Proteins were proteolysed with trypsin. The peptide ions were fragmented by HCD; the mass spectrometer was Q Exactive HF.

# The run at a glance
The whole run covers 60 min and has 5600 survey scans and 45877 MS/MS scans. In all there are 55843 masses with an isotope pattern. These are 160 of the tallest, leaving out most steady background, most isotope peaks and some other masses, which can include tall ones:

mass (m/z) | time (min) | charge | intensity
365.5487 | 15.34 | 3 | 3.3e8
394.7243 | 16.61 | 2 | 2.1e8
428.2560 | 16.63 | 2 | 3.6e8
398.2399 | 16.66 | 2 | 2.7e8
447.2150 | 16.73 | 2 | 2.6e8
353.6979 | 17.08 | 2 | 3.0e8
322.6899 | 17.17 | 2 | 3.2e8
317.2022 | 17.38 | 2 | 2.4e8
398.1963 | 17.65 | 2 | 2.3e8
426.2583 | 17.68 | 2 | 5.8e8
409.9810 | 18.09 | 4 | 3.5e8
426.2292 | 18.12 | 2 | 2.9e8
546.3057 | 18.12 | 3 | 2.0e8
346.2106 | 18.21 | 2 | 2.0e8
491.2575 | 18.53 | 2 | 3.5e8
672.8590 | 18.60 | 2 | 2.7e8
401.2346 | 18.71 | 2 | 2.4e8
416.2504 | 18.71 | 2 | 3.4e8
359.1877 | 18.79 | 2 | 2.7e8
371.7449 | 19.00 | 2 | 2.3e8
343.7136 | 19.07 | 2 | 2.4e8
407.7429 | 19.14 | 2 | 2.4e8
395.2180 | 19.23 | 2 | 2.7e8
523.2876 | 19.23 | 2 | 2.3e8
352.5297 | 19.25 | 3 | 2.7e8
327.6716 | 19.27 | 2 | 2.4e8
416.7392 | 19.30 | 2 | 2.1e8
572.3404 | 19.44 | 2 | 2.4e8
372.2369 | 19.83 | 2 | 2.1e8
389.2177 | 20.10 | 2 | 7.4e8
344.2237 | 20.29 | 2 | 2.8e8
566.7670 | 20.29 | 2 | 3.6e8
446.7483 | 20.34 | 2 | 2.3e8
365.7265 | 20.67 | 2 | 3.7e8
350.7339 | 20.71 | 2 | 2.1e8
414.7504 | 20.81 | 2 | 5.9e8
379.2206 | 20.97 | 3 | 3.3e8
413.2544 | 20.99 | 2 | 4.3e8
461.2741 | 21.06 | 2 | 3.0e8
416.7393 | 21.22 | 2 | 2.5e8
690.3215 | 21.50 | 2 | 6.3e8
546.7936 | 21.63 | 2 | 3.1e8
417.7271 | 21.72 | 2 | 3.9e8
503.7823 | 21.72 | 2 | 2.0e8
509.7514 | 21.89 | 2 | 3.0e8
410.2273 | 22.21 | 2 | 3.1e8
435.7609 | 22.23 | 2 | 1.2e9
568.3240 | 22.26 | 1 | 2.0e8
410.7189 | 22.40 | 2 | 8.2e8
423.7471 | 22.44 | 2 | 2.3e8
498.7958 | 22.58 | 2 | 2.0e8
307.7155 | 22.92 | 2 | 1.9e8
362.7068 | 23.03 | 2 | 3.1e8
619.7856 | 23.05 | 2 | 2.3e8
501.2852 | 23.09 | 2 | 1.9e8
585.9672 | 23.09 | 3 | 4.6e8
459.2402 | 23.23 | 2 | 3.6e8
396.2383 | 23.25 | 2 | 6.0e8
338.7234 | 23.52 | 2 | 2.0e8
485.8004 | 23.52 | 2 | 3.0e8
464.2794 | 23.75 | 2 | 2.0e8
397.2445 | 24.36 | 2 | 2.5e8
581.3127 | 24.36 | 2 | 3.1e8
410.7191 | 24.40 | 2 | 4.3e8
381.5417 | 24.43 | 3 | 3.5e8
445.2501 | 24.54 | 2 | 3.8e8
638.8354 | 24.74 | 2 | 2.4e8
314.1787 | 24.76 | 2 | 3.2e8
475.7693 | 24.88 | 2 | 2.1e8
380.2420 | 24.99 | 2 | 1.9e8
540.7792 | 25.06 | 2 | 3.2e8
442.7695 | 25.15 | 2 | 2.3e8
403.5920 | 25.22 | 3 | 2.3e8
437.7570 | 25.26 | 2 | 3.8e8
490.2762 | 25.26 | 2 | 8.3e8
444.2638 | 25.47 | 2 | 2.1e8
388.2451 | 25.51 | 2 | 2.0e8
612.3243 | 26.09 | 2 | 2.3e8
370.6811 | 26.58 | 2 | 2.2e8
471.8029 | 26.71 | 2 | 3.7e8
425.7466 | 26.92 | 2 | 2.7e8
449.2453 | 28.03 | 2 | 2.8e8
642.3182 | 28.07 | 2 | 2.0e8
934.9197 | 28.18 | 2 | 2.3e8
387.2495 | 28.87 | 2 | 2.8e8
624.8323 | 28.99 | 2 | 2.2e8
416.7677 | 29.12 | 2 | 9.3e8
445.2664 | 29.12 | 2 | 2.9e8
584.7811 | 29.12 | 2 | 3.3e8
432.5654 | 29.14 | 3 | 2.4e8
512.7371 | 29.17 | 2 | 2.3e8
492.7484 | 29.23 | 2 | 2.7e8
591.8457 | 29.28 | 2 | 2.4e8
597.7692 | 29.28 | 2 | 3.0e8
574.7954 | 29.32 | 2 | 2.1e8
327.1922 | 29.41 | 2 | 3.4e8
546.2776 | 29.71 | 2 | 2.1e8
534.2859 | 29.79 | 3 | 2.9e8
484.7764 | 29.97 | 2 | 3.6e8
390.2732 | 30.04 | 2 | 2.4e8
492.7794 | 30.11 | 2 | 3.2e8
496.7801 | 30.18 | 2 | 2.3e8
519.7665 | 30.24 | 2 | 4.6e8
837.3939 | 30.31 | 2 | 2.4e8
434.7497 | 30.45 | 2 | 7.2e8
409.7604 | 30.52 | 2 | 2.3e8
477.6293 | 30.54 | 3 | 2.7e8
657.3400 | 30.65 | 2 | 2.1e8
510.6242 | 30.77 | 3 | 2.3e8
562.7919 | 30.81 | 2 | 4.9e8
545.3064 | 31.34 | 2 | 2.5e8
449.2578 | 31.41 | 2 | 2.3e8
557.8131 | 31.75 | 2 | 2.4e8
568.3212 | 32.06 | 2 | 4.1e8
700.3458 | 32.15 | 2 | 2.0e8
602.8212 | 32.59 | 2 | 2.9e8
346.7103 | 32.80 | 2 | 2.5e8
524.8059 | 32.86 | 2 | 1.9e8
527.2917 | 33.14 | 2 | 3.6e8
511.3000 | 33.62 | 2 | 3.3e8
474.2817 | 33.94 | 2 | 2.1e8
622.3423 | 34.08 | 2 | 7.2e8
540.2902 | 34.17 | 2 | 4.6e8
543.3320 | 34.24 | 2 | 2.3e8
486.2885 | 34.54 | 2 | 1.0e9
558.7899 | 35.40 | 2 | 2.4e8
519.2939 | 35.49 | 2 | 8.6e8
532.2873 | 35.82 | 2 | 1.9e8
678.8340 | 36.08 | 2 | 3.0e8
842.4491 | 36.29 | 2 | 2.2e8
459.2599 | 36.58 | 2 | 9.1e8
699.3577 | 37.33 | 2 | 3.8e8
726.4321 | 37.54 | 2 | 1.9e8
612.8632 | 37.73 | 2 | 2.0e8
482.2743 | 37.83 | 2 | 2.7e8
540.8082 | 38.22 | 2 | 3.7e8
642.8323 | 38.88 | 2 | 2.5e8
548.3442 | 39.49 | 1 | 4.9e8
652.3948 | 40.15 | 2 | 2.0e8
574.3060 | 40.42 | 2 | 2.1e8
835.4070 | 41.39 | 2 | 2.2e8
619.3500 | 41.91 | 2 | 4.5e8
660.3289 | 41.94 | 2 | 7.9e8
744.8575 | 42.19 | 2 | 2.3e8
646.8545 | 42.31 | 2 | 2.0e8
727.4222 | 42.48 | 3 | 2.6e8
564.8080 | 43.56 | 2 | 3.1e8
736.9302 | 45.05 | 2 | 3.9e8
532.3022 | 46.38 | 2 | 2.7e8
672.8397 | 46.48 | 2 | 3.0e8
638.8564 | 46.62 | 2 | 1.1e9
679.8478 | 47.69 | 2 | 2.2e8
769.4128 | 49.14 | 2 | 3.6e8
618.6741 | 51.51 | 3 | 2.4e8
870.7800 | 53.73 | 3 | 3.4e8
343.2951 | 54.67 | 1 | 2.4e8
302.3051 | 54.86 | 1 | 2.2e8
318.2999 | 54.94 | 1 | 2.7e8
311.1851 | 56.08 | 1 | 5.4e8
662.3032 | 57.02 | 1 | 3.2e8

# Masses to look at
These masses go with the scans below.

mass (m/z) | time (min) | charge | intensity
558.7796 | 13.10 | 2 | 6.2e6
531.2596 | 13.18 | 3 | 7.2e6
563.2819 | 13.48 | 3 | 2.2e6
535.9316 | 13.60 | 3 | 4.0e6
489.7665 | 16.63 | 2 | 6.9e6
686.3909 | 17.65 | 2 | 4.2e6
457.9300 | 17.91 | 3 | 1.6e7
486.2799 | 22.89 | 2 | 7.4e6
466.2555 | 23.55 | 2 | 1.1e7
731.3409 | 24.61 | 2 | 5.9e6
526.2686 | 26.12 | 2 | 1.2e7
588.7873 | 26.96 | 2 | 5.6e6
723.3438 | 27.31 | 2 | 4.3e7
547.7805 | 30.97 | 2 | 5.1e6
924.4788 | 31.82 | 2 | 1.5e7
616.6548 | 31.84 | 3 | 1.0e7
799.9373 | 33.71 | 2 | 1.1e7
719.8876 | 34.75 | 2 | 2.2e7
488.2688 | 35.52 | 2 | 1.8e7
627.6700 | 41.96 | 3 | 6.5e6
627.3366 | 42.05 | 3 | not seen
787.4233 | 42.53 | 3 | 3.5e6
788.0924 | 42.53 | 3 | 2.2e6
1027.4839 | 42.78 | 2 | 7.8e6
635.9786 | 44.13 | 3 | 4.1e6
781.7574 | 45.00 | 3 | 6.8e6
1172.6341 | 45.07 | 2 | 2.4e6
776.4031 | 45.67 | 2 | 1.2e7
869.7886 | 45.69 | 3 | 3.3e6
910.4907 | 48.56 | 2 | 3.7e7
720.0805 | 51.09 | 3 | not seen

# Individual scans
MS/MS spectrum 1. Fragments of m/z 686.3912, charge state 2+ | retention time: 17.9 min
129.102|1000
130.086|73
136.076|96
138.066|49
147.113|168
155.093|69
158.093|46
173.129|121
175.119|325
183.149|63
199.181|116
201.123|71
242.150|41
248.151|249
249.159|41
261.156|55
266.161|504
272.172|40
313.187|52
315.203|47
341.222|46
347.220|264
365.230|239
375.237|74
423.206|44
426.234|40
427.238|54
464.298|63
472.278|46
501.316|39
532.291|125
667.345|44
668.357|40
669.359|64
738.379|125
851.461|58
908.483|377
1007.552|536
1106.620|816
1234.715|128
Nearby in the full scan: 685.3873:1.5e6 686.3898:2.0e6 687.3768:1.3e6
Leading candidate: HKVVGIAYETVR
Chance of being right: 0.99
Matched peaks: y1 175.119, y3 375.237, y5 667.345, y6 738.379, y7 851.461, y7 2+ 426.234, y8 908.483, y9 1007.552, y10 1106.620, y11 1234.715, b2 266.161, b3 365.230, b4 464.298, y1-NH3 158.093, b2-H2O 248.151, b3-H2O 347.220, int(TV-CO) 173.129, int(TV) 201.123, int(GIA) 242.150, imm(Y) 136.076

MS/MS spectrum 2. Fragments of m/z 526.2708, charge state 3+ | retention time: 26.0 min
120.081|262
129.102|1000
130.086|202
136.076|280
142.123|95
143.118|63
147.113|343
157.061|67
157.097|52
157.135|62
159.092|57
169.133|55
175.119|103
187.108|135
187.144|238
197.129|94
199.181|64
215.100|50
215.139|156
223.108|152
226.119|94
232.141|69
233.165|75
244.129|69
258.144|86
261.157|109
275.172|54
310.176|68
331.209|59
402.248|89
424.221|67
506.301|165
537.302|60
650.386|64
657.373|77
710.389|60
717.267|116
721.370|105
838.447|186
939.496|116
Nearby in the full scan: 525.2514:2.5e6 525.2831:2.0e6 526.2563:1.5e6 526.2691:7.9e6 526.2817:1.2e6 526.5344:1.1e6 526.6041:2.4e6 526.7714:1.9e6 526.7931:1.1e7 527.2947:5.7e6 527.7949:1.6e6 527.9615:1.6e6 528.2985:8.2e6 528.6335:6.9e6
Leading candidate: SEDRNDPLLLYNK
Chance of being right: 0.98
Matched peaks: y1 147.113, y2 261.157, y3 424.221, y4 537.302, y5 650.386, b6 717.267, y1-H2O 129.102, y1-NH3 130.086, y2-NH3 244.129, imm(Y) 136.076

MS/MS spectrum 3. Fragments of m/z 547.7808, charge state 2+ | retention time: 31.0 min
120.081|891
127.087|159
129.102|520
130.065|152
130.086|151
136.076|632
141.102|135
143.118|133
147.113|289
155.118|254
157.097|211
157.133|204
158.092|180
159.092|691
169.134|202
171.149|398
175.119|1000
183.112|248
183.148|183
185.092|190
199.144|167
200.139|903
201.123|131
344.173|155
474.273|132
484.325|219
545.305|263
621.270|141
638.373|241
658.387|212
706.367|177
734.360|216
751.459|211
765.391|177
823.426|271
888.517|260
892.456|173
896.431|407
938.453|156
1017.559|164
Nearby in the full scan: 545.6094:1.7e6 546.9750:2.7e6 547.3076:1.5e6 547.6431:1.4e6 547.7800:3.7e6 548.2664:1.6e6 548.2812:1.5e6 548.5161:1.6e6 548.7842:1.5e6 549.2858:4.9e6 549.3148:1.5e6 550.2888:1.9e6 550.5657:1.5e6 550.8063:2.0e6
Leading candidate: RDWYIWR
Chance of being right: 0.99
Matched peaks: y1 175.119, y5 823.426, y6 938.453, b5 734.360, y1-NH3 158.092, y2-NH3 344.173, a5 706.367, imm(Y) 136.076, imm(W) 159.092
Likely co-fragmented peptide: NLPSPLEHINLHVR, 3+, precursor 546.97. Ions: y5 638.373, y6 751.459, y7 888.517, y8 1017.559

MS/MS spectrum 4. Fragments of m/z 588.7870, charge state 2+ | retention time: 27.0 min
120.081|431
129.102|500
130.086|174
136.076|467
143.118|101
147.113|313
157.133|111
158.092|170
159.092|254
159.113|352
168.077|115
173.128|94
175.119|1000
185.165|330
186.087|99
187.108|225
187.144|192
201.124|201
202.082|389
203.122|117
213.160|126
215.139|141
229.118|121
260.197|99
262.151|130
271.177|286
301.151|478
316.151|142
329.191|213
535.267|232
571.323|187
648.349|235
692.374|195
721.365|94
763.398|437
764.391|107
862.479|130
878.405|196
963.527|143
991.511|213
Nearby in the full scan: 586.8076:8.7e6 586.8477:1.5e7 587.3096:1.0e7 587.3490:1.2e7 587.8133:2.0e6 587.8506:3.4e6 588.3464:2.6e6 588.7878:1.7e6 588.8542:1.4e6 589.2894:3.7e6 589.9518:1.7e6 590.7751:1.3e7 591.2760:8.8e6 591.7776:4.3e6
Leading candidate: QGLDDLC[+57.0215]ISR
Chance of being right: 0.99
Matched peaks: y1 175.119, y2 262.151, y4 535.267, y5 648.349, y7 878.405, b2 186.087, b2-H2O 168.077, a2 158.092, a3 271.177
Likely co-fragmented peptide: SVEVASYIPGR, 2+, precursor 589.31. Ions: b2 187.108, b3 316.151, y3 329.191, y6 692.374, y8 862.479

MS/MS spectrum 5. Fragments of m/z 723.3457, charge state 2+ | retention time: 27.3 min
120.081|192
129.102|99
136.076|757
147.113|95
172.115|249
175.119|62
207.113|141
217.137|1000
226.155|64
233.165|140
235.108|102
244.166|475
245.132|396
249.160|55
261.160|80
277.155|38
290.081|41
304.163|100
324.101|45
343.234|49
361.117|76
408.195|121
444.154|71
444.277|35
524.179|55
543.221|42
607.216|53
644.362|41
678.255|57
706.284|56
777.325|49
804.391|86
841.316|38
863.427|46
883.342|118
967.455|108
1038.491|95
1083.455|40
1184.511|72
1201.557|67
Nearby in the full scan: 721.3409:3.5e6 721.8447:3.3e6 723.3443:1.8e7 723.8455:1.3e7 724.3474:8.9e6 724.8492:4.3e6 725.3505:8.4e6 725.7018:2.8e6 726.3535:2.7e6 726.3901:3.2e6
Leading candidate: MLYAYC[+57.0215]EATVPK
Chance of being right: 0.99
Matched peaks: y1 147.113, y2 244.166, y3 343.234, y4 444.277, y6 644.362, y7 804.391, y8 967.455, y9 1038.491, y10 1201.557, b2 245.132, b3 408.195, y1-H2O 129.102, y2-H2O 226.155, b10-H2O 1184.511, a2 217.137, int(YA-CO) 207.113, int(YA) 235.108, int(LY-CO) 249.160, int(LY) 277.155, int(C[+57.0215]E) 290.081, int(YC[+57.0215]) 324.101, int(C[+57.0215]EA) 361.117, int(AYC[+57.0215]E) 524.179, imm(Y) 136.076

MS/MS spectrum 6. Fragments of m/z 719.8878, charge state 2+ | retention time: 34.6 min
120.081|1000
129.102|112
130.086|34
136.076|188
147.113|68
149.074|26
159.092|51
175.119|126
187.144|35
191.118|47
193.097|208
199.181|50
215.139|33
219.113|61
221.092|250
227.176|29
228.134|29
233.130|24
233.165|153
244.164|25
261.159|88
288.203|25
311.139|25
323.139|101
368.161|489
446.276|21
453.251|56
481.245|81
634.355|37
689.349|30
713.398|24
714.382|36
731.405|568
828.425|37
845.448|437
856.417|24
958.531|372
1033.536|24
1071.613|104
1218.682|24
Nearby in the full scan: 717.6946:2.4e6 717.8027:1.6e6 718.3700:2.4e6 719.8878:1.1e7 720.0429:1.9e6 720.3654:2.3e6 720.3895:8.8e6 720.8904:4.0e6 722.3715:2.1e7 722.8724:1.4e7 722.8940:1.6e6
Leading candidate: GYFIINPSTGTIR
Chance of being right: 0.99
Matched peaks: y1 175.119, y2 288.203, y4 446.276, y6 634.355, y7 731.405, y8 845.448, y9 958.531, y10 1071.613, y11 1218.682, b2 221.092, b3 368.161, b4 481.245, y7-H2O 713.398, y7-NH3 714.382, y8-NH3 828.425, a2 193.097, a4 453.251, int(TI-CO) 187.144, int(II-CO) 199.181, int(TI) 215.139, int(II) 227.176, int(IN) 228.134, int(FI-CO) 233.165, int(FI) 261.159, int(YF) 311.139, imm(F) 120.081, imm(Y) 136.076

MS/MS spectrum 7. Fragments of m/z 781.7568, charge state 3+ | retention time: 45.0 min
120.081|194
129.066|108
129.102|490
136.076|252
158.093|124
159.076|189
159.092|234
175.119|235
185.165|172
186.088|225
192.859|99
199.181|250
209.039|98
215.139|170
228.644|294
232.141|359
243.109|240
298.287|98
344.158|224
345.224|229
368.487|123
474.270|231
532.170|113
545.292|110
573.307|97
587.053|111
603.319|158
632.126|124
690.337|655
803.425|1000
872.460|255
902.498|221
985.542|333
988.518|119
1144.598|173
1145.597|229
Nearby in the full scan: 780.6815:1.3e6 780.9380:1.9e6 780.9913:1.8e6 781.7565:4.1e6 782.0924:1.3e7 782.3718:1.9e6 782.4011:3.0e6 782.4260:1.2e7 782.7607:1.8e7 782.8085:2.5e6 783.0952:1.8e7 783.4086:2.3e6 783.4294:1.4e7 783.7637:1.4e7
Leading candidate: KAMLEDIAILTGGQVISEELGR
Chance of being right: 0.99
Matched peaks: y1 175.119, y2 232.141, y3 345.224, y4 474.270, y5 603.319, y6 690.337, y7 803.425, y8 902.498, y11 1144.598, b5 573.307, b8 872.460, b9 985.542, y1-NH3 158.093, int(TG) 159.076, int(GQ) 186.088, int(LT) 215.139, int(GGQ) 243.109, int(TGGQ) 344.158, y11 iso1 1145.597

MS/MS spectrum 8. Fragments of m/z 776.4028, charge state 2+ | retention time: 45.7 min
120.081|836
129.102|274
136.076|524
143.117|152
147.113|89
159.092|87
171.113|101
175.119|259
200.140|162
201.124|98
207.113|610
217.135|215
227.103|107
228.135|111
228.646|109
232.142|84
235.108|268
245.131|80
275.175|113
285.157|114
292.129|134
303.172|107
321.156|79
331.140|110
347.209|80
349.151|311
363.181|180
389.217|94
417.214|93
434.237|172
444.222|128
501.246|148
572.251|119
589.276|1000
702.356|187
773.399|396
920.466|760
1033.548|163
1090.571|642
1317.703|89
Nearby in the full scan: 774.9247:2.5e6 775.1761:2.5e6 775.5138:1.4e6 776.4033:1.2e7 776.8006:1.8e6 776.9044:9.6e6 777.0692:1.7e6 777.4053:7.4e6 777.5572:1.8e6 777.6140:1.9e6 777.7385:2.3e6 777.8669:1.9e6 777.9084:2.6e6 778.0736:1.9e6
Leading candidate: SFGGIGIFAIPEMGR
Chance of being right: 0.99
Matched peaks: y1 175.119, y2 232.142, y3 363.181, y5 589.276, y6 702.356, y7 773.399, y8 920.466, y9 1033.548, y10 1090.571, y13 1317.703, b2 235.108, b3 292.129, b4 349.151, y5-NH3 572.251, b4-H2O 331.140, b5-H2O 444.222, b6-H2O 501.246, a2 207.113, a4 321.156, int(GI-CO) 143.117, int(GI) 171.113, int(PE) 227.103, int(GGI) 228.135, int(GGIG) 285.157, int(GIFA) 389.217, imm(F) 120.081

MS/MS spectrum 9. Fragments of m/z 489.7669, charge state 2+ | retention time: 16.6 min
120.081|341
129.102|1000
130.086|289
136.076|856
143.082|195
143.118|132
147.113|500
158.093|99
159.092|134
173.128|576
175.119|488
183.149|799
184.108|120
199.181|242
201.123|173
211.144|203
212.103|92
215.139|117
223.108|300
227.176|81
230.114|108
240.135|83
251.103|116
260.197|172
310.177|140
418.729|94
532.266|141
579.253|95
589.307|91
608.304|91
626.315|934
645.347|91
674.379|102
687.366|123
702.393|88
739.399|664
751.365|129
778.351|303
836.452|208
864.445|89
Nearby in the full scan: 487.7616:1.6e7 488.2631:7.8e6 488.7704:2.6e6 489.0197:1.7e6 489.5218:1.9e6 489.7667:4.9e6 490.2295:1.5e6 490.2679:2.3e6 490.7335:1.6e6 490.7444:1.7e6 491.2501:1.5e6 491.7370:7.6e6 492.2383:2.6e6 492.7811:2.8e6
Leading candidate: AAPLGTGTYK
Chance of being right: 0.99
Matched peaks: y1 147.113, y2 310.177, y6 626.315, y7 739.399, y8 836.452, y8 2+ 418.729, b2 143.082, b3 240.135, y1-H2O 129.102, y1-NH3 130.086, y6-H2O 608.304, imm(Y) 136.076

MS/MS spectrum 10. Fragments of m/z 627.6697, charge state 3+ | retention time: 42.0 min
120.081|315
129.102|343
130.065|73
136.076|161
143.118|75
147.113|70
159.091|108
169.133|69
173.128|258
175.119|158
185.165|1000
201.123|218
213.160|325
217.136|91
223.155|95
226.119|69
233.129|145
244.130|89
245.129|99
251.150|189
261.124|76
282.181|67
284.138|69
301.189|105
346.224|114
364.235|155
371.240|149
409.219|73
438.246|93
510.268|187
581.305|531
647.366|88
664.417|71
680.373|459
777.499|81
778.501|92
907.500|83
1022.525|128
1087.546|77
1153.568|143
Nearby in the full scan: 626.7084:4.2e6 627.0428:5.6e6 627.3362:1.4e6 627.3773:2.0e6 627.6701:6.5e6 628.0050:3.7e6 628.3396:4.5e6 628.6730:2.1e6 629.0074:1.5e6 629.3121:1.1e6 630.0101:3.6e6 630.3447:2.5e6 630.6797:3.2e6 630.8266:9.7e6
Leading candidate: LVSLADKMDNIVATFSR at M+1
Chance of being right: 0.99
Matched peaks: y1 175.119, y3 409.219, y4 510.268, y5 581.305, y6 680.373, y8 907.500, y9 1022.525, y10 1153.568, b2 213.160, b10 1087.546, b3-H2O 282.181, a2 185.165, int(SL-CO) 173.128, int(SL) 201.123, int(DK) 244.130, imm(F) 120.081

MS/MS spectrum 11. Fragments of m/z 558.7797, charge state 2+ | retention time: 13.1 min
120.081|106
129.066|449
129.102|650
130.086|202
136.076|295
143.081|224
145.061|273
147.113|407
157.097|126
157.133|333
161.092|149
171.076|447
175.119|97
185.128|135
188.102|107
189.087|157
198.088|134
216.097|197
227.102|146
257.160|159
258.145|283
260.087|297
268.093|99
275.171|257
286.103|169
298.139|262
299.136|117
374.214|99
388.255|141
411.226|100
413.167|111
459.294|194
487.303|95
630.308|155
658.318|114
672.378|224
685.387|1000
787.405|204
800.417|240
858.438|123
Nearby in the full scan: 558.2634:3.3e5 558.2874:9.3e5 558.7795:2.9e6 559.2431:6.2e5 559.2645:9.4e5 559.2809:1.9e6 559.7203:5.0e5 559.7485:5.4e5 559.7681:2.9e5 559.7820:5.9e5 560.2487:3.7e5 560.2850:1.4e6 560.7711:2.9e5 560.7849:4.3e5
Leading candidate: AGSTDPEAIQK
Chance of being right: 0.99
Matched peaks: y1 147.113, y2 275.171, y3 388.255, y4 459.294, y6 685.387, y7 800.417, b2 129.066, b3 216.097, y1-H2O 129.102, y1-NH3 130.086, y2-H2O 257.160, y2-NH3 258.145, b3-H2O 198.088, b4-H2O 299.136, a3 188.102, int(GS) 145.061, int(AI-CO) 157.133, int(ST-CO) 161.092, int(ST-H2O) 171.076, int(AI) 185.128, int(ST) 189.087, int(PE) 227.102, int(PEA) 298.139, int(PEAI) 411.226, int(DPEA) 413.167

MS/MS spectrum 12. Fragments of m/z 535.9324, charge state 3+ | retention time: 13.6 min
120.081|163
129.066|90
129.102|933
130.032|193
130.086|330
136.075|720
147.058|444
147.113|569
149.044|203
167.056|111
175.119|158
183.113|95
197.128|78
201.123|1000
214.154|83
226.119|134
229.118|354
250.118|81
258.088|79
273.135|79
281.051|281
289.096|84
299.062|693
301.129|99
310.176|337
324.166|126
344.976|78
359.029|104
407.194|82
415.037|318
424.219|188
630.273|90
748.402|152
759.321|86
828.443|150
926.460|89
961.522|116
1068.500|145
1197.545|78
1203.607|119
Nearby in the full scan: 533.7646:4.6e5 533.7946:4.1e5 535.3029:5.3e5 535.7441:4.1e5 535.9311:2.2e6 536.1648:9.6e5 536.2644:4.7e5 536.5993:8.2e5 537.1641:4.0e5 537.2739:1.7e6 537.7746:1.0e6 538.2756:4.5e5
Leading candidate: VEC[+71.0371]NQGRPQVNYK
Chance of being right: 0.75
Matched peaks: y1 147.113, y2 310.176, y3 424.219, y6 748.402, y8 961.522, b2 229.118, y1-H2O 129.102, y1-NH3 130.086, y3-NH3 407.194, a2 201.123, int(PQ) 226.119, int(C[+71.0371]N) 289.096, imm(Y) 136.075

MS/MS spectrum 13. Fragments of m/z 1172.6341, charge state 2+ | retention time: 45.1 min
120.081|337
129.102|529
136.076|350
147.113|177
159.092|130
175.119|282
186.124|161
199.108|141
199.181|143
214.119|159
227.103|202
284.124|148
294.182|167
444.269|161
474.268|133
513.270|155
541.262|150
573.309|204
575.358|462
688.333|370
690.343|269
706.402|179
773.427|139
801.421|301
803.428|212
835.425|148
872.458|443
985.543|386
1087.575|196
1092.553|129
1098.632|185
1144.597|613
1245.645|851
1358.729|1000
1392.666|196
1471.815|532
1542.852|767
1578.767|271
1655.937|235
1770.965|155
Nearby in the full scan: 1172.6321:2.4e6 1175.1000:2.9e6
Leading candidate: KAMLEDIAILTGGQVISEELGR at M+1
Chance of being right: 0.99
Matched peaks: y1 175.119, y4 474.268, y6 690.343, y7 803.428, y10 1087.575, y11 1144.597, y12 1245.645, y13 1358.729, y14 1471.815, y15 1542.852, y16 1655.937, y17 1770.965, b4 444.269, b5 573.309, b6 688.333, b7 801.421, b8 872.458, b9 985.543, b10 1098.632, a7 773.427

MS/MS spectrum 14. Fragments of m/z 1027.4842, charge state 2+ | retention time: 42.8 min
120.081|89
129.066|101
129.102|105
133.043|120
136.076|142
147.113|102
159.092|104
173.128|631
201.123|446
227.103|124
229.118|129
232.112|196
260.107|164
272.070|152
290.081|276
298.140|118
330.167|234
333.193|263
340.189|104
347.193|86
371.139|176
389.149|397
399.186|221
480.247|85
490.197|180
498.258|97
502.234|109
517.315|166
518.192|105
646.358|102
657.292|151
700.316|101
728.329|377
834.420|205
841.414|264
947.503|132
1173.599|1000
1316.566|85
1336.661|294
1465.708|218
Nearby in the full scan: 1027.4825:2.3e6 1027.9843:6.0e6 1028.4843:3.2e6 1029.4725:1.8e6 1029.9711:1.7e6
Leading candidate: SIEC[+57.0215]VEYPELGMEAIWK
Chance of being right: 0.99
Matched peaks: y1 147.113, y2 333.193, y4 517.315, y5 646.358, y7 834.420, y8 947.503, y10 1173.599, y11 1336.661, y12 1465.708, b2 201.123, b3 330.167, b4 490.197, y1-H2O 129.102, a2 173.128, int(PE) 227.103, int(VE) 229.118, int(C[+57.0215]V-CO) 232.112, int(C[+57.0215]V) 260.107, int(EC[+57.0215]-H2O) 272.070, int(EC[+57.0215]) 290.081, int(PEL) 340.189, int(EC[+57.0215]V-H2O) 371.139, int(EC[+57.0215]V) 389.149, int(IEC[+57.0215]V) 502.234, int(EC[+57.0215]VE) 518.192, int(PELGME) 657.292, imm(C(cam)) 133.043, imm(Y) 136.076, imm(W) 159.092

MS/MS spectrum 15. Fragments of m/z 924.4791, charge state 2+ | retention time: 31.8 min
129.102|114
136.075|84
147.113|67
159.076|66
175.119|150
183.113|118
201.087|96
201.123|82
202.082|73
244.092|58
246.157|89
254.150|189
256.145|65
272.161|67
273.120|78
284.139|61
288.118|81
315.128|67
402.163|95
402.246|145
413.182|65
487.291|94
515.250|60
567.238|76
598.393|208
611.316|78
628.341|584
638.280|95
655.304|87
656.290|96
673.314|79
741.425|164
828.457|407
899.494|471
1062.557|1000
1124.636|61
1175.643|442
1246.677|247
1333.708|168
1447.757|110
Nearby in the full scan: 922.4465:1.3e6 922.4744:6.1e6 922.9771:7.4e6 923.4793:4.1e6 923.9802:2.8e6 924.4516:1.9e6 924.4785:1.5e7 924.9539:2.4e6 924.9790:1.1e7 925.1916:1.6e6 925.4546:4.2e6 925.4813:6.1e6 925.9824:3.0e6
Leading candidate: LSAENSAIYASLPEGVAR
Chance of being right: 0.99
Matched peaks: y1 175.119, y2 246.157, y4 402.246, y6 628.341, y7 741.425, y8 828.457, y9 899.494, y10 1062.557, y11 1175.643, y12 1246.677, y13 1333.708, y14 1447.757, b2 201.123, b3 272.161, b5 515.250, b7 673.314, y6-NH3 611.316, b2-H2O 183.113, b3-H2O 254.150, b7-H2O 655.304, b7-NH3 656.290, int(SA) 159.076, int(AE) 201.087, int(NS) 202.082, int(EN) 244.092, int(NSA) 273.120, int(SAE) 288.118, int(AEN) 315.128, int(SAEN) 402.163, imm(Y) 136.075

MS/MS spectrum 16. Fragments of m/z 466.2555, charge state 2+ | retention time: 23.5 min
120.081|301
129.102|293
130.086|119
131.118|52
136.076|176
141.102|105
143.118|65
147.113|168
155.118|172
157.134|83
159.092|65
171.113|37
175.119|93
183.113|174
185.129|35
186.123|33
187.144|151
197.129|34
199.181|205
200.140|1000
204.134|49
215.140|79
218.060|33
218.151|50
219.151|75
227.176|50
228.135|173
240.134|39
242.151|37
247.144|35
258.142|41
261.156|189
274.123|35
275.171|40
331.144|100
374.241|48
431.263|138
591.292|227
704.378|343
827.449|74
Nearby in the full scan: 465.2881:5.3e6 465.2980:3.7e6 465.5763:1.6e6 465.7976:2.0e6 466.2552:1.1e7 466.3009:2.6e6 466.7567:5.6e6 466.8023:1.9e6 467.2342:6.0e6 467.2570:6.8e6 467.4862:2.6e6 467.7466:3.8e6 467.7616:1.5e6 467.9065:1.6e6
Leading candidate: NIIC[+57.0215]GLGGK
Chance of being right: 0.99
Matched peaks: y1 147.113, y2 204.134, y3 261.156, y4 374.241, y5 431.263, y6 591.292, y7 704.378, b2 228.135, y1-H2O 129.102, y1-NH3 130.086, y2-H2O 186.123, a2 200.140, int(GL-CO) 143.118, int(GL) 171.113, int(II-CO) 199.181, int(C[+57.0215]G) 218.060, int(II) 227.176, int(IC[+57.0215]) 274.123, int(IC[+57.0215]G) 331.144

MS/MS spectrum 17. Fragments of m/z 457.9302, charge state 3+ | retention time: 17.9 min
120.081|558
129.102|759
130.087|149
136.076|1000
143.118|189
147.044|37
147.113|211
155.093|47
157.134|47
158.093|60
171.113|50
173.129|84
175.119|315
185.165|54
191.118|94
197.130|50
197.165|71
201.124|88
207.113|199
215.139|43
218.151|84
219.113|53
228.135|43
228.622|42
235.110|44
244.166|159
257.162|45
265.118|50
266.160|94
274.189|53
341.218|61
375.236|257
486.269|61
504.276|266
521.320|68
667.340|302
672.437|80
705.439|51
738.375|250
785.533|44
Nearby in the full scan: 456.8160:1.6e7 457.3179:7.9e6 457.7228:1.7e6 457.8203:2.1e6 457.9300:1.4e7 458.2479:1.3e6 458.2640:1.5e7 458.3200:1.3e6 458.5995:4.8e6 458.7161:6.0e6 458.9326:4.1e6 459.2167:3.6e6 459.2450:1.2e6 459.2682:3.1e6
Same neutral mass as scan 1, in a different charge state and at about the same time. Recurring here: scan 1's b2, y1, y3, y5 and y6.
Leading candidate: HKVVGIAYETVR
Chance of being right: 0.98
Matched peaks: y1 175.119, y2 274.189, y3 375.236, y4 504.276, y5 667.340, y6 738.375, b2 266.160, b5 521.320, b7 705.439, y1-NH3 158.093, y2-NH3 257.162, y4-H2O 486.269, int(GI-CO) 143.118, int(GI) 171.113, int(TV-CO) 173.129, int(TV) 201.124, int(VGIA) 341.218, imm(Y) 136.076

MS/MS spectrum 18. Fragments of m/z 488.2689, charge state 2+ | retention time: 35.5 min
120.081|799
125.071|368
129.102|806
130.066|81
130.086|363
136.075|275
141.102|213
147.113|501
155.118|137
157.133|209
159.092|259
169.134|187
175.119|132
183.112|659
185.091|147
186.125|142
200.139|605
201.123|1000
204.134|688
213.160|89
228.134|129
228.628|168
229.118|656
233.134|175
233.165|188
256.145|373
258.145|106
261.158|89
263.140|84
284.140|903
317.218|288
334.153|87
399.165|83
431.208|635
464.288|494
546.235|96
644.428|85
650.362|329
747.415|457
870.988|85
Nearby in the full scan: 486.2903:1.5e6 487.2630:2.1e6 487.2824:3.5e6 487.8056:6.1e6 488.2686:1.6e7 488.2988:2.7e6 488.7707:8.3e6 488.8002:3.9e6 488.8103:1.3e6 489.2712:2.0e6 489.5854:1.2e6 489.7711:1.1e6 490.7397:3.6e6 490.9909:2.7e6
Leading candidate: IDPWFLGK
Chance of being right: 0.99
Matched peaks: y1 147.113, y2 204.134, y3 317.218, y4 464.288, y5 650.362, y6 747.415, b2 229.118, y1-H2O 129.102, y1-NH3 130.086, y2-H2O 186.125, a2 201.123, int(FL-CO) 233.165, int(PW-CO) 256.145, int(FL) 261.158, int(PW) 284.140, int(WF) 334.153, int(DPW) 399.165, int(PWF) 431.208, int(DPWF) 546.235, imm(F) 120.081, imm(W) 159.092

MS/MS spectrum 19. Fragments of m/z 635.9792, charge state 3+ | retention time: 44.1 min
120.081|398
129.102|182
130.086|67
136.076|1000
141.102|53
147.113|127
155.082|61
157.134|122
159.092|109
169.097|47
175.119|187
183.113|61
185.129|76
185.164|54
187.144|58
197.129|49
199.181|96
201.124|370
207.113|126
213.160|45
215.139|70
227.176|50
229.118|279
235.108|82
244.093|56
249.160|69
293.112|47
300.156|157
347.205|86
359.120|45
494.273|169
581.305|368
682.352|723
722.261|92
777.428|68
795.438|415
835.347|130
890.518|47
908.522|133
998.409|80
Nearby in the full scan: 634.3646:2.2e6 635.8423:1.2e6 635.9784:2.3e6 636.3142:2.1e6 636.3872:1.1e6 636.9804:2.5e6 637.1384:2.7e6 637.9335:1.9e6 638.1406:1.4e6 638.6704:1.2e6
Leading candidate: IDAYEDGAYLLTSFTAR
Chance of being right: 0.99
Matched peaks: y1 175.119, y3 347.205, y4 494.273, y5 581.305, y6 682.352, y7 795.438, y8 908.522, b2 229.118, b3 300.156, b8 835.347, b9 998.409, y7-H2O 777.428, y8-H2O 890.518, a2 201.124, int(LT-CO) 187.144, int(LT-H2O) 197.129, int(LL-CO) 199.181, int(AY-CO) 207.113, int(LT) 215.139, int(LL) 227.176, int(AY) 235.108, int(DGA) 244.093, int(YE) 293.112, imm(F) 120.081, imm(Y) 136.076

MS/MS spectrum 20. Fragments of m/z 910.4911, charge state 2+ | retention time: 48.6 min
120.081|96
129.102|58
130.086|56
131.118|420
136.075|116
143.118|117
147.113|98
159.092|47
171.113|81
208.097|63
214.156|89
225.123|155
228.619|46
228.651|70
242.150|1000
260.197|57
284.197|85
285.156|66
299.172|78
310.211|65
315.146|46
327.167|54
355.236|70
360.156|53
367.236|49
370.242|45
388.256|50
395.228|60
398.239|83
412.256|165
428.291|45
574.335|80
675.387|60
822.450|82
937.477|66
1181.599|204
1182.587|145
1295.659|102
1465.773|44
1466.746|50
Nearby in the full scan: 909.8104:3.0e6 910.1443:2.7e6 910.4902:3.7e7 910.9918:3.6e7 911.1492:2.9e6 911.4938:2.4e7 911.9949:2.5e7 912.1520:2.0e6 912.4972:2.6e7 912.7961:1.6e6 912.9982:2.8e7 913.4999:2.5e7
Leading candidate: LQIGINPFDFTWQLK
Chance of being right: 0.99
Matched peaks: y1 147.113, y2 260.197, y3 388.256, y4 574.335, y5 675.387, y6 822.450, y7 937.477, y9 1181.599, b2 242.150, b3 355.236, b4 412.256, y1-H2O 129.102, y1-NH3 130.086, y3-H2O 370.242, b2-NH3 225.123, b4-NH3 395.228, a2 214.156, int(IG-CO) 143.118, int(IG) 171.113, int(IGI) 284.197, int(GIN) 285.156, int(QIG) 299.172, int(WQ) 315.146, int(PFD) 360.156, int(IGIN) 398.239, imm(F) 120.081, imm(W) 159.092

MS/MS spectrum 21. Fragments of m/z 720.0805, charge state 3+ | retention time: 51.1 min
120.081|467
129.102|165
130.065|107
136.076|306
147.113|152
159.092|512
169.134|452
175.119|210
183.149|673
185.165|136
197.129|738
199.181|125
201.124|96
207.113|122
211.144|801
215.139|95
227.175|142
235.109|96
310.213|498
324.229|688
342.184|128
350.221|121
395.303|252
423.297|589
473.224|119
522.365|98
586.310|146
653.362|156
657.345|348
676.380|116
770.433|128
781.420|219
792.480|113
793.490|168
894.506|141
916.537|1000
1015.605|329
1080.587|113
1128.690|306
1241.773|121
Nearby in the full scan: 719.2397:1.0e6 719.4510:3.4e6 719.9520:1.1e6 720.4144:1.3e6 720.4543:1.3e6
Leading candidate: IVHIFSLPGLWLQYLTTR at M+1
Chance of being right: 0.90
Matched peaks: y1 175.119, y5 653.362, y6 781.420, y7 894.506, y8 1080.587, b3 350.221, b7-H2O 792.480, a2 185.165, imm(F) 120.081, imm(Y) 136.076, imm(W) 159.092, b7-H2O iso1 793.490

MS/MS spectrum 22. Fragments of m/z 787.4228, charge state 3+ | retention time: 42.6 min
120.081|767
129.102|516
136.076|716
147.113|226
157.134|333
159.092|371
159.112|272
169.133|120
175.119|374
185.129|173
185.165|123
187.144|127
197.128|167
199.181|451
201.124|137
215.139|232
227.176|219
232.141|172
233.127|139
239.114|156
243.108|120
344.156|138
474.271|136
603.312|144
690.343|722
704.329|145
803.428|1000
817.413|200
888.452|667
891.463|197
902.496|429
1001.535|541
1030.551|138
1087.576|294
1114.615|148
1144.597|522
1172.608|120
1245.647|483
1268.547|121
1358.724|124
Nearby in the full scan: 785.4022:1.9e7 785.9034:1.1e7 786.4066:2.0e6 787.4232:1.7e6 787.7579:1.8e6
Leading candidate: KAM[+15.9949]LEDIAILTGGQVISEELGR at M+1
Chance of being right: 0.99
Matched peaks: y1 175.119, y2 232.141, y4 474.271, y5 603.312, y6 690.343, y7 803.428, y8 902.496, y9 1030.551, y10 1087.576, y11 1144.597, y12 1245.647, y13 1358.724, b6 704.329, b7 817.413, b8 888.452, b9 1001.535, b10 1114.615, b6-NH3 2+ 344.156, int(IA-CO) 157.134, int(IA) 185.129, int(LT-CO) 187.144, int(LT-H2O) 197.128, int(IL-CO) 199.181, int(IS) 201.124, int(LT) 215.139, int(IL) 227.176, int(GGQ) 243.108

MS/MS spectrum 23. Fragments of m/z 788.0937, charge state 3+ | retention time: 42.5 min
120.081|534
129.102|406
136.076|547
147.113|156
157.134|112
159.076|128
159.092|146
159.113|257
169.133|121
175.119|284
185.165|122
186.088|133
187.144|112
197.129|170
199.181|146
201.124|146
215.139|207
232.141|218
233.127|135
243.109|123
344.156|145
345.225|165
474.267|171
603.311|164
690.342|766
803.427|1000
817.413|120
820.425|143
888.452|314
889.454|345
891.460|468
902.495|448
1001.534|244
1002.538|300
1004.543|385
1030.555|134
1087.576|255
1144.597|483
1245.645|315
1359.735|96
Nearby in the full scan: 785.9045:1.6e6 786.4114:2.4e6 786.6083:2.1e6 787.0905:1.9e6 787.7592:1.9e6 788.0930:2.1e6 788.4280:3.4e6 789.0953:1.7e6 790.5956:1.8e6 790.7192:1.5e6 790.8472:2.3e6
Leading candidate: KAM[+15.9949]LEDIAILTGGQVISEELGR at M+3
Chance of being right: 0.99
Matched peaks: y1 175.119, y2 232.141, y3 345.225, y4 474.267, y5 603.311, y6 690.342, y7 803.427, y8 902.495, y9 1030.555, y10 1087.576, y11 1144.597, y12 1245.645, b7 817.413, b8 888.452, b9 1001.534, b6-NH3 2+ 344.156, int(TG) 159.076, int(GQ) 186.088, int(LT-CO) 187.144, int(LT-H2O) 197.129, int(IS) 201.124, int(LT) 215.139, int(GGQ) 243.109, b8 iso1 889.454, b9 iso1 1002.538

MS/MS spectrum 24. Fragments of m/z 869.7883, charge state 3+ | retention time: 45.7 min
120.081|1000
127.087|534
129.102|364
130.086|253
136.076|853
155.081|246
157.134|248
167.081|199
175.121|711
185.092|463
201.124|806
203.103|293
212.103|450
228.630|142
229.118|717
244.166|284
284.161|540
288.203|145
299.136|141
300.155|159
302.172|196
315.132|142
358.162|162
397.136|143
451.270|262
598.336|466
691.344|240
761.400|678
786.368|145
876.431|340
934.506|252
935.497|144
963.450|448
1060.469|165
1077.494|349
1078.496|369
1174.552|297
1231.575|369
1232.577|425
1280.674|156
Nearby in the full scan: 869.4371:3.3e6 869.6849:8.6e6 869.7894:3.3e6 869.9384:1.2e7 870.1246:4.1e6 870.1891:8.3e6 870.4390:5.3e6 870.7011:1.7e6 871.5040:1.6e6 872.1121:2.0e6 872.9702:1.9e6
Leading candidate: TTVVEVEEIVDIGAFAPEDIHVPK
Chance of being right: 0.60
Matched peaks: y2 244.166, y8 934.506, y12 1280.674, b2 203.103, b3 302.172, y1-H2O 129.102, y1-NH3 130.086, b2-H2O 185.092, b3-H2O 284.161, int(EVE) 358.162, int(PEDIHV) 691.344, imm(F) 120.081
Likely co-fragmented peptide: VEAQDKDLSPLFSHISYSLLGPNSDYFYIR, 4+, precursor 869.44. Ions: y1 175.121, b2 229.118, y2 288.203, b3 300.155, y3 451.270, y4 598.336, y5 761.400, b7 786.368, y6 876.431, y9 1174.552, y10 1231.575

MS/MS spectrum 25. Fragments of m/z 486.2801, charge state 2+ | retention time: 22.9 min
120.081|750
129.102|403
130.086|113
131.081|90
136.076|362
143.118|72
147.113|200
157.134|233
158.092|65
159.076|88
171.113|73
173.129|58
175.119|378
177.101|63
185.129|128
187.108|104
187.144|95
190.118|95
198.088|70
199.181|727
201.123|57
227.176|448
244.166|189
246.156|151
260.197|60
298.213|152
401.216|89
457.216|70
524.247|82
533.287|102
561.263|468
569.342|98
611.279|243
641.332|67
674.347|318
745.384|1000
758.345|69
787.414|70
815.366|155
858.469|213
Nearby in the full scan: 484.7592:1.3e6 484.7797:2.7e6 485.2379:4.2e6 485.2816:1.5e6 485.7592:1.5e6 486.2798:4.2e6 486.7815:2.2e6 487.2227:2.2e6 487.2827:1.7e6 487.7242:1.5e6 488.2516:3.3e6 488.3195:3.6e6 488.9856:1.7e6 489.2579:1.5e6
Leading candidate: ILAIGEEAR
Chance of being right: 0.99
Matched peaks: y1 175.119, y2 246.156, y5 561.263, y6 674.347, y7 745.384, y8 858.469, b2 227.176, b3 298.213, y1-NH3 158.092, a2 199.181, int(IG-CO) 143.118, int(LA-CO) 157.134, int(IG) 171.113, int(LA) 185.129

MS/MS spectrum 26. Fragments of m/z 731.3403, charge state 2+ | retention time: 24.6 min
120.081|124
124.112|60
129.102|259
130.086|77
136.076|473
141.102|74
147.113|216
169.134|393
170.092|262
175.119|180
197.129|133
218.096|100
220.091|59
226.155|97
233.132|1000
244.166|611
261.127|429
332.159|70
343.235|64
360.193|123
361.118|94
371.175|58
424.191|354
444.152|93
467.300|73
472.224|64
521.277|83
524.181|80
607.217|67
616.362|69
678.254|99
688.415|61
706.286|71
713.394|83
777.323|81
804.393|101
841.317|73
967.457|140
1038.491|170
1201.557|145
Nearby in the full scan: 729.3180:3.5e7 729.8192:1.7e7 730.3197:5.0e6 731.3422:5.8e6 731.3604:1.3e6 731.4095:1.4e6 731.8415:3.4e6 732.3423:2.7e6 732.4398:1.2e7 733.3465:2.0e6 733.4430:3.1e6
Compared with scan 5, the neutral mass is about 15.99 Da heavier. The peaks in common include that scan's y1, y2, y3, y7, y8, y9 and y10. Moved by the same mass: that scan's b2 to 261.127, b3 to 424.191.
Leading candidate: M[+15.9949]LYAYC[+57.0215]EATVPK
Chance of being right: 0.99
Matched peaks: y1 147.113, y2 244.166, y3 343.235, y7 804.393, y8 967.457, y9 1038.491, y10 1201.557, b2 261.127, b3 424.191, y1-H2O 129.102, y1-NH3 130.086, y2-H2O 226.155, b2-CH4SO 197.129, b3-CH4SO 360.193, a2 233.132, int(C[+57.0215]EA) 361.118, int(AYC[+57.0215]E) 524.181, imm(Y) 136.076

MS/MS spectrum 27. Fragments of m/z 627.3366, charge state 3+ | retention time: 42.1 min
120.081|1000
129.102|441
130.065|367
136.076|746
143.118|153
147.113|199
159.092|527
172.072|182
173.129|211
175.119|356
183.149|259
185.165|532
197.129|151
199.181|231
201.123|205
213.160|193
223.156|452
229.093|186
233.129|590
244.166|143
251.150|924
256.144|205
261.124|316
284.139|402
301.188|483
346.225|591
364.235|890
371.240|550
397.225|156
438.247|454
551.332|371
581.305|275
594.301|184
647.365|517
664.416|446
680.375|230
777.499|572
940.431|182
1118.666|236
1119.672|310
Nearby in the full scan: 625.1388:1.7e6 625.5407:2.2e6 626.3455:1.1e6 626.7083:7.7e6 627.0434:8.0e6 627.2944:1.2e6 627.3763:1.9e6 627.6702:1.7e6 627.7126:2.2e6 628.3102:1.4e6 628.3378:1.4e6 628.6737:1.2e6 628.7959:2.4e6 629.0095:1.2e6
Leading candidate: LVSLADKMDNIVATFSR
Chance of being right: 0.90
Matched peaks: y1 175.119, y5 581.305, y6 680.375, b2 213.160, a2 185.165, imm(F) 120.081
Likely co-fragmented peptide: HLIPWIGNGLLILHGPK, 3+, precursor 626.71. Ions: y1 147.113, y2 244.166, b2 251.150, y3 301.188, b3 364.235, y4 438.247, y5 551.332, b5 647.365, y6 664.416, y7 777.499, y11 1118.666

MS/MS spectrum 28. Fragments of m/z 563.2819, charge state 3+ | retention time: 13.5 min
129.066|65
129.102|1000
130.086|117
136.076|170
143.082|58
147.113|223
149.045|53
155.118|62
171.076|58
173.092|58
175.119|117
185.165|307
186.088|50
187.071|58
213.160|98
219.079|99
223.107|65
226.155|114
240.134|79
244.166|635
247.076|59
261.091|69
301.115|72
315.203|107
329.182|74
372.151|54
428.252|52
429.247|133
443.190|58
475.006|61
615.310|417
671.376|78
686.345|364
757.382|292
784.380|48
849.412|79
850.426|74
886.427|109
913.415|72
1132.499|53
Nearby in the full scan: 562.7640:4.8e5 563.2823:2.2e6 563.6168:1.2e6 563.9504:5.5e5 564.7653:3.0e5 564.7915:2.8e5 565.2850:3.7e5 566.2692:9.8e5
Leading candidate: KAEKVDMEAAGENAPK
Chance of being right: 0.99
Matched peaks: y1 147.113, y2 244.166, y3 315.203, y4 429.247, y6 615.310, y7 686.345, y8 757.382, y9 886.427, y11 1132.499, b3 329.182, b6 671.376, y1-H2O 129.102, y1-NH3 130.086, y2-H2O 226.155, int(AG) 129.066, int(AA) 143.082, int(NA) 186.088, int(GE) 187.071, int(DM-CO) 219.079, int(DM) 247.076, int(ME) 261.091, int(GEN) 301.115, int(AGEN) 372.151, int(AEKV) 428.252

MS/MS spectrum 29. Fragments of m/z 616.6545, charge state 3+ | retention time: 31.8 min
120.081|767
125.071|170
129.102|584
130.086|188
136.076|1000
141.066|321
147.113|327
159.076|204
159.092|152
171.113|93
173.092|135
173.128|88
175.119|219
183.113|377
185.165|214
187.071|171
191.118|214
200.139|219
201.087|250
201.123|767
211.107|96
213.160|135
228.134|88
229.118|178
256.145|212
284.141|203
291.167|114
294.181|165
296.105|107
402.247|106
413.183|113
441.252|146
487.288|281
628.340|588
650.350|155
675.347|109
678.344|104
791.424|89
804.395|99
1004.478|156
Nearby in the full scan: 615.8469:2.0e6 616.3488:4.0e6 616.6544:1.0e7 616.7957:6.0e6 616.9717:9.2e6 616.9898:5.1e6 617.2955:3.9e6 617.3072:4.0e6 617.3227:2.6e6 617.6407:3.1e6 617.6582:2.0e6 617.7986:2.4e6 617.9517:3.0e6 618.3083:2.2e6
The same neutral mass as scan 15, in a different charge state and at about the same time. Recurring here: that scan's b2, y1, y4 and y6.
Leading candidate: LSAENSAIYASLPEGVAR
Chance of being right: 0.60
Matched peaks: y1 175.119, y4 402.247, y6 628.340, b2 201.123, y9-H2O 2+ 441.252, b2-H2O 183.113, a2 173.128, int(GVA) 228.134, imm(Y) 136.076

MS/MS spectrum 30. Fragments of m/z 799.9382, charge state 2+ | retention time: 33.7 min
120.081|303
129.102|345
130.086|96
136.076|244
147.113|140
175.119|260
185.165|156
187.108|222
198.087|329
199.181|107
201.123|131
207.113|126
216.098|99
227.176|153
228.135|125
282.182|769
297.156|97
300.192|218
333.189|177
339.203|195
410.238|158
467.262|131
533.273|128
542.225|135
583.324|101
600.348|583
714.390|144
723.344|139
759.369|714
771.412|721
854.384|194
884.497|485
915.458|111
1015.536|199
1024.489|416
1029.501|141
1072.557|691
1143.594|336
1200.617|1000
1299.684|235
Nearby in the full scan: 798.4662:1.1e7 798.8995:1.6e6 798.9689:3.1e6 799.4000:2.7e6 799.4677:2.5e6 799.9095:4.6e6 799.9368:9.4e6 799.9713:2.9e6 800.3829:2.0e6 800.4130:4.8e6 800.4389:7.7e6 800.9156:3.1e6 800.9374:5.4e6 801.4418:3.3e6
Leading candidate: VSIVGAGMLGNPGIASR
Chance of being right: 0.99
Matched peaks: y1 175.119, y3 333.189, y6 600.348, y7 714.390, y8 771.412, y9 884.497, y10 1015.536, y11 1072.557, y12 1143.594, y13 1200.617, y14 1299.684, b2 187.108, b3 300.192, y6-NH3 583.324, b3-H2O 282.182, int(SI) 201.123, int(VGA) 228.135, int(PGIA) 339.203

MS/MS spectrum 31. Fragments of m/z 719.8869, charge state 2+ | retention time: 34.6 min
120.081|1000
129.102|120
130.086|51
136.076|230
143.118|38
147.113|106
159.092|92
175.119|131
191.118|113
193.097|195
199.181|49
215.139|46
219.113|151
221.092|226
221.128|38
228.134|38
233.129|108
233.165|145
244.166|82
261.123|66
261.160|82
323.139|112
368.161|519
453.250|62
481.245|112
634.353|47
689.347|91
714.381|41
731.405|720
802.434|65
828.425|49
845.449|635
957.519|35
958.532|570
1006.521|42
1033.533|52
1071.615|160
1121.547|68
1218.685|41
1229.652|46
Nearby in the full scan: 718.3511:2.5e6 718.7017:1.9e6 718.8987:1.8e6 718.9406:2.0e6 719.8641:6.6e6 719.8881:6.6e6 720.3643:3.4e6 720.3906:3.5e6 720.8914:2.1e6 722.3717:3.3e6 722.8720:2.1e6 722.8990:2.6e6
The same precursor as scan 6 and at about the same time. The peaks in common include that scan's b4, y1, y6, y7, y8, y9, y10 and y11.
Leading candidate: GYFIINPSTGTIR
Chance of being right: 0.99
Matched peaks: y1 175.119, y6 634.353, y7 731.405, y8 845.449, y9 958.532, y10 1071.615, y11 1218.685, b2 221.092, b3 368.161, b4 481.245, y7-NH3 714.381, y8-NH3 828.425, a2 193.097, a4 453.250, int(TI) 215.139, int(IN) 228.134, int(FI-CO) 233.165, int(FI) 261.160, imm(F) 120.081, imm(Y) 136.076

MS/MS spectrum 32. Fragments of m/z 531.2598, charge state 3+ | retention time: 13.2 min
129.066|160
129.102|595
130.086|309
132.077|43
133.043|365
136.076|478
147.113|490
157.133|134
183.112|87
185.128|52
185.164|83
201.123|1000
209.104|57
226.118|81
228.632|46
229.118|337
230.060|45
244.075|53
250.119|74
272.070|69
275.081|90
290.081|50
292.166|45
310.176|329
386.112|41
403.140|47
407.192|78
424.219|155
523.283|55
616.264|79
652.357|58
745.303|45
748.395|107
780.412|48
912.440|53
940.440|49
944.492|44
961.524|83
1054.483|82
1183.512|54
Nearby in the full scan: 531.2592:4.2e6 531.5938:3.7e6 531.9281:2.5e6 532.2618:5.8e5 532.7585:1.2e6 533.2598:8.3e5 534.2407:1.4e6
Leading candidate: VEC[+57.0215]NQGRPQVNYK
Chance of being right: 0.99
Matched peaks: y1 147.113, y2 310.176, y3 424.219, y4 523.283, y6 748.395, y8 961.524, b2 229.118, y1-H2O 129.102, y1-NH3 130.086, y2-H2O 292.166, y3-NH3 407.192, y8-NH3 944.492, a2 201.123, int(PQ) 226.118, int(EC[+57.0215]-H2O) 272.070, int(C[+57.0215]N) 275.081, int(EC[+57.0215]) 290.081, int(C[+57.0215]NQ) 403.140, imm(C(cam)) 133.043, imm(Y) 136.076

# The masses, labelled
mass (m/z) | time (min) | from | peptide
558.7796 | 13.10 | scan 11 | AGSTDPEAIQK
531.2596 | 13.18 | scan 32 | VEC[+57.0215]NQGRPQVNYK
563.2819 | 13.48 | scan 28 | KAEKVDMEAAGENAPK
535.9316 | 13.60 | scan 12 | VEC[+71.0371]NQGRPQVNYK (uncertain)
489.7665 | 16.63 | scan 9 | AAPLGTGTYK
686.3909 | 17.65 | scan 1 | HKVVGIAYETVR
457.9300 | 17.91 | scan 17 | HKVVGIAYETVR
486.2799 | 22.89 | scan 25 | ILAIGEEAR
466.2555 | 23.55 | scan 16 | NIIC[+57.0215]GLGGK
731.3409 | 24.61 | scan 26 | M[+15.9949]LYAYC[+57.0215]EATVPK
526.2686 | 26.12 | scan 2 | SEDRNDPLLLYNK
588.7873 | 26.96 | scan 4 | QGLDDLC[+57.0215]ISR
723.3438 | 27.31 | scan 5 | MLYAYC[+57.0215]EATVPK
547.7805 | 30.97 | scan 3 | RDWYIWR
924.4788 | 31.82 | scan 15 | LSAENSAIYASLPEGVAR
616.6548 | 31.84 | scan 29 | LSAENSAIYASLPEGVAR (uncertain)
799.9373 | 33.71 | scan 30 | VSIVGAGMLGNPGIASR
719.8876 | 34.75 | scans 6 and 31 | GYFIINPSTGTIR
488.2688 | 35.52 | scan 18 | IDPWFLGK
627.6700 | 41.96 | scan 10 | LVSLADKMDNIVATFSR at M+1
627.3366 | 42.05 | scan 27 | LVSLADKMDNIVATFSR
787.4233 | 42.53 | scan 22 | KAM[+15.9949]LEDIAILTGGQVISEELGR at M+1
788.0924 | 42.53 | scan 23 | KAM[+15.9949]LEDIAILTGGQVISEELGR at M+3
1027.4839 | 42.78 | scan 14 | SIEC[+57.0215]VEYPELGMEAIWK
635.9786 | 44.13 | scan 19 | IDAYEDGAYLLTSFTAR
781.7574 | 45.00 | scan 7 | KAMLEDIAILTGGQVISEELGR
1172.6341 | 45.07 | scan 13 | KAMLEDIAILTGGQVISEELGR at M+1
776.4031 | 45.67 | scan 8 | SFGGIGIFAIPEMGR
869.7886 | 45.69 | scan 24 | TTVVEVEEIVDIGAFAPEDIHVPK (uncertain)
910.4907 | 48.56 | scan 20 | LQIGINPFDFTWQLK
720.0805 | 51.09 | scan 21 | IVHIFSLPGLWLQYLTTR at M+1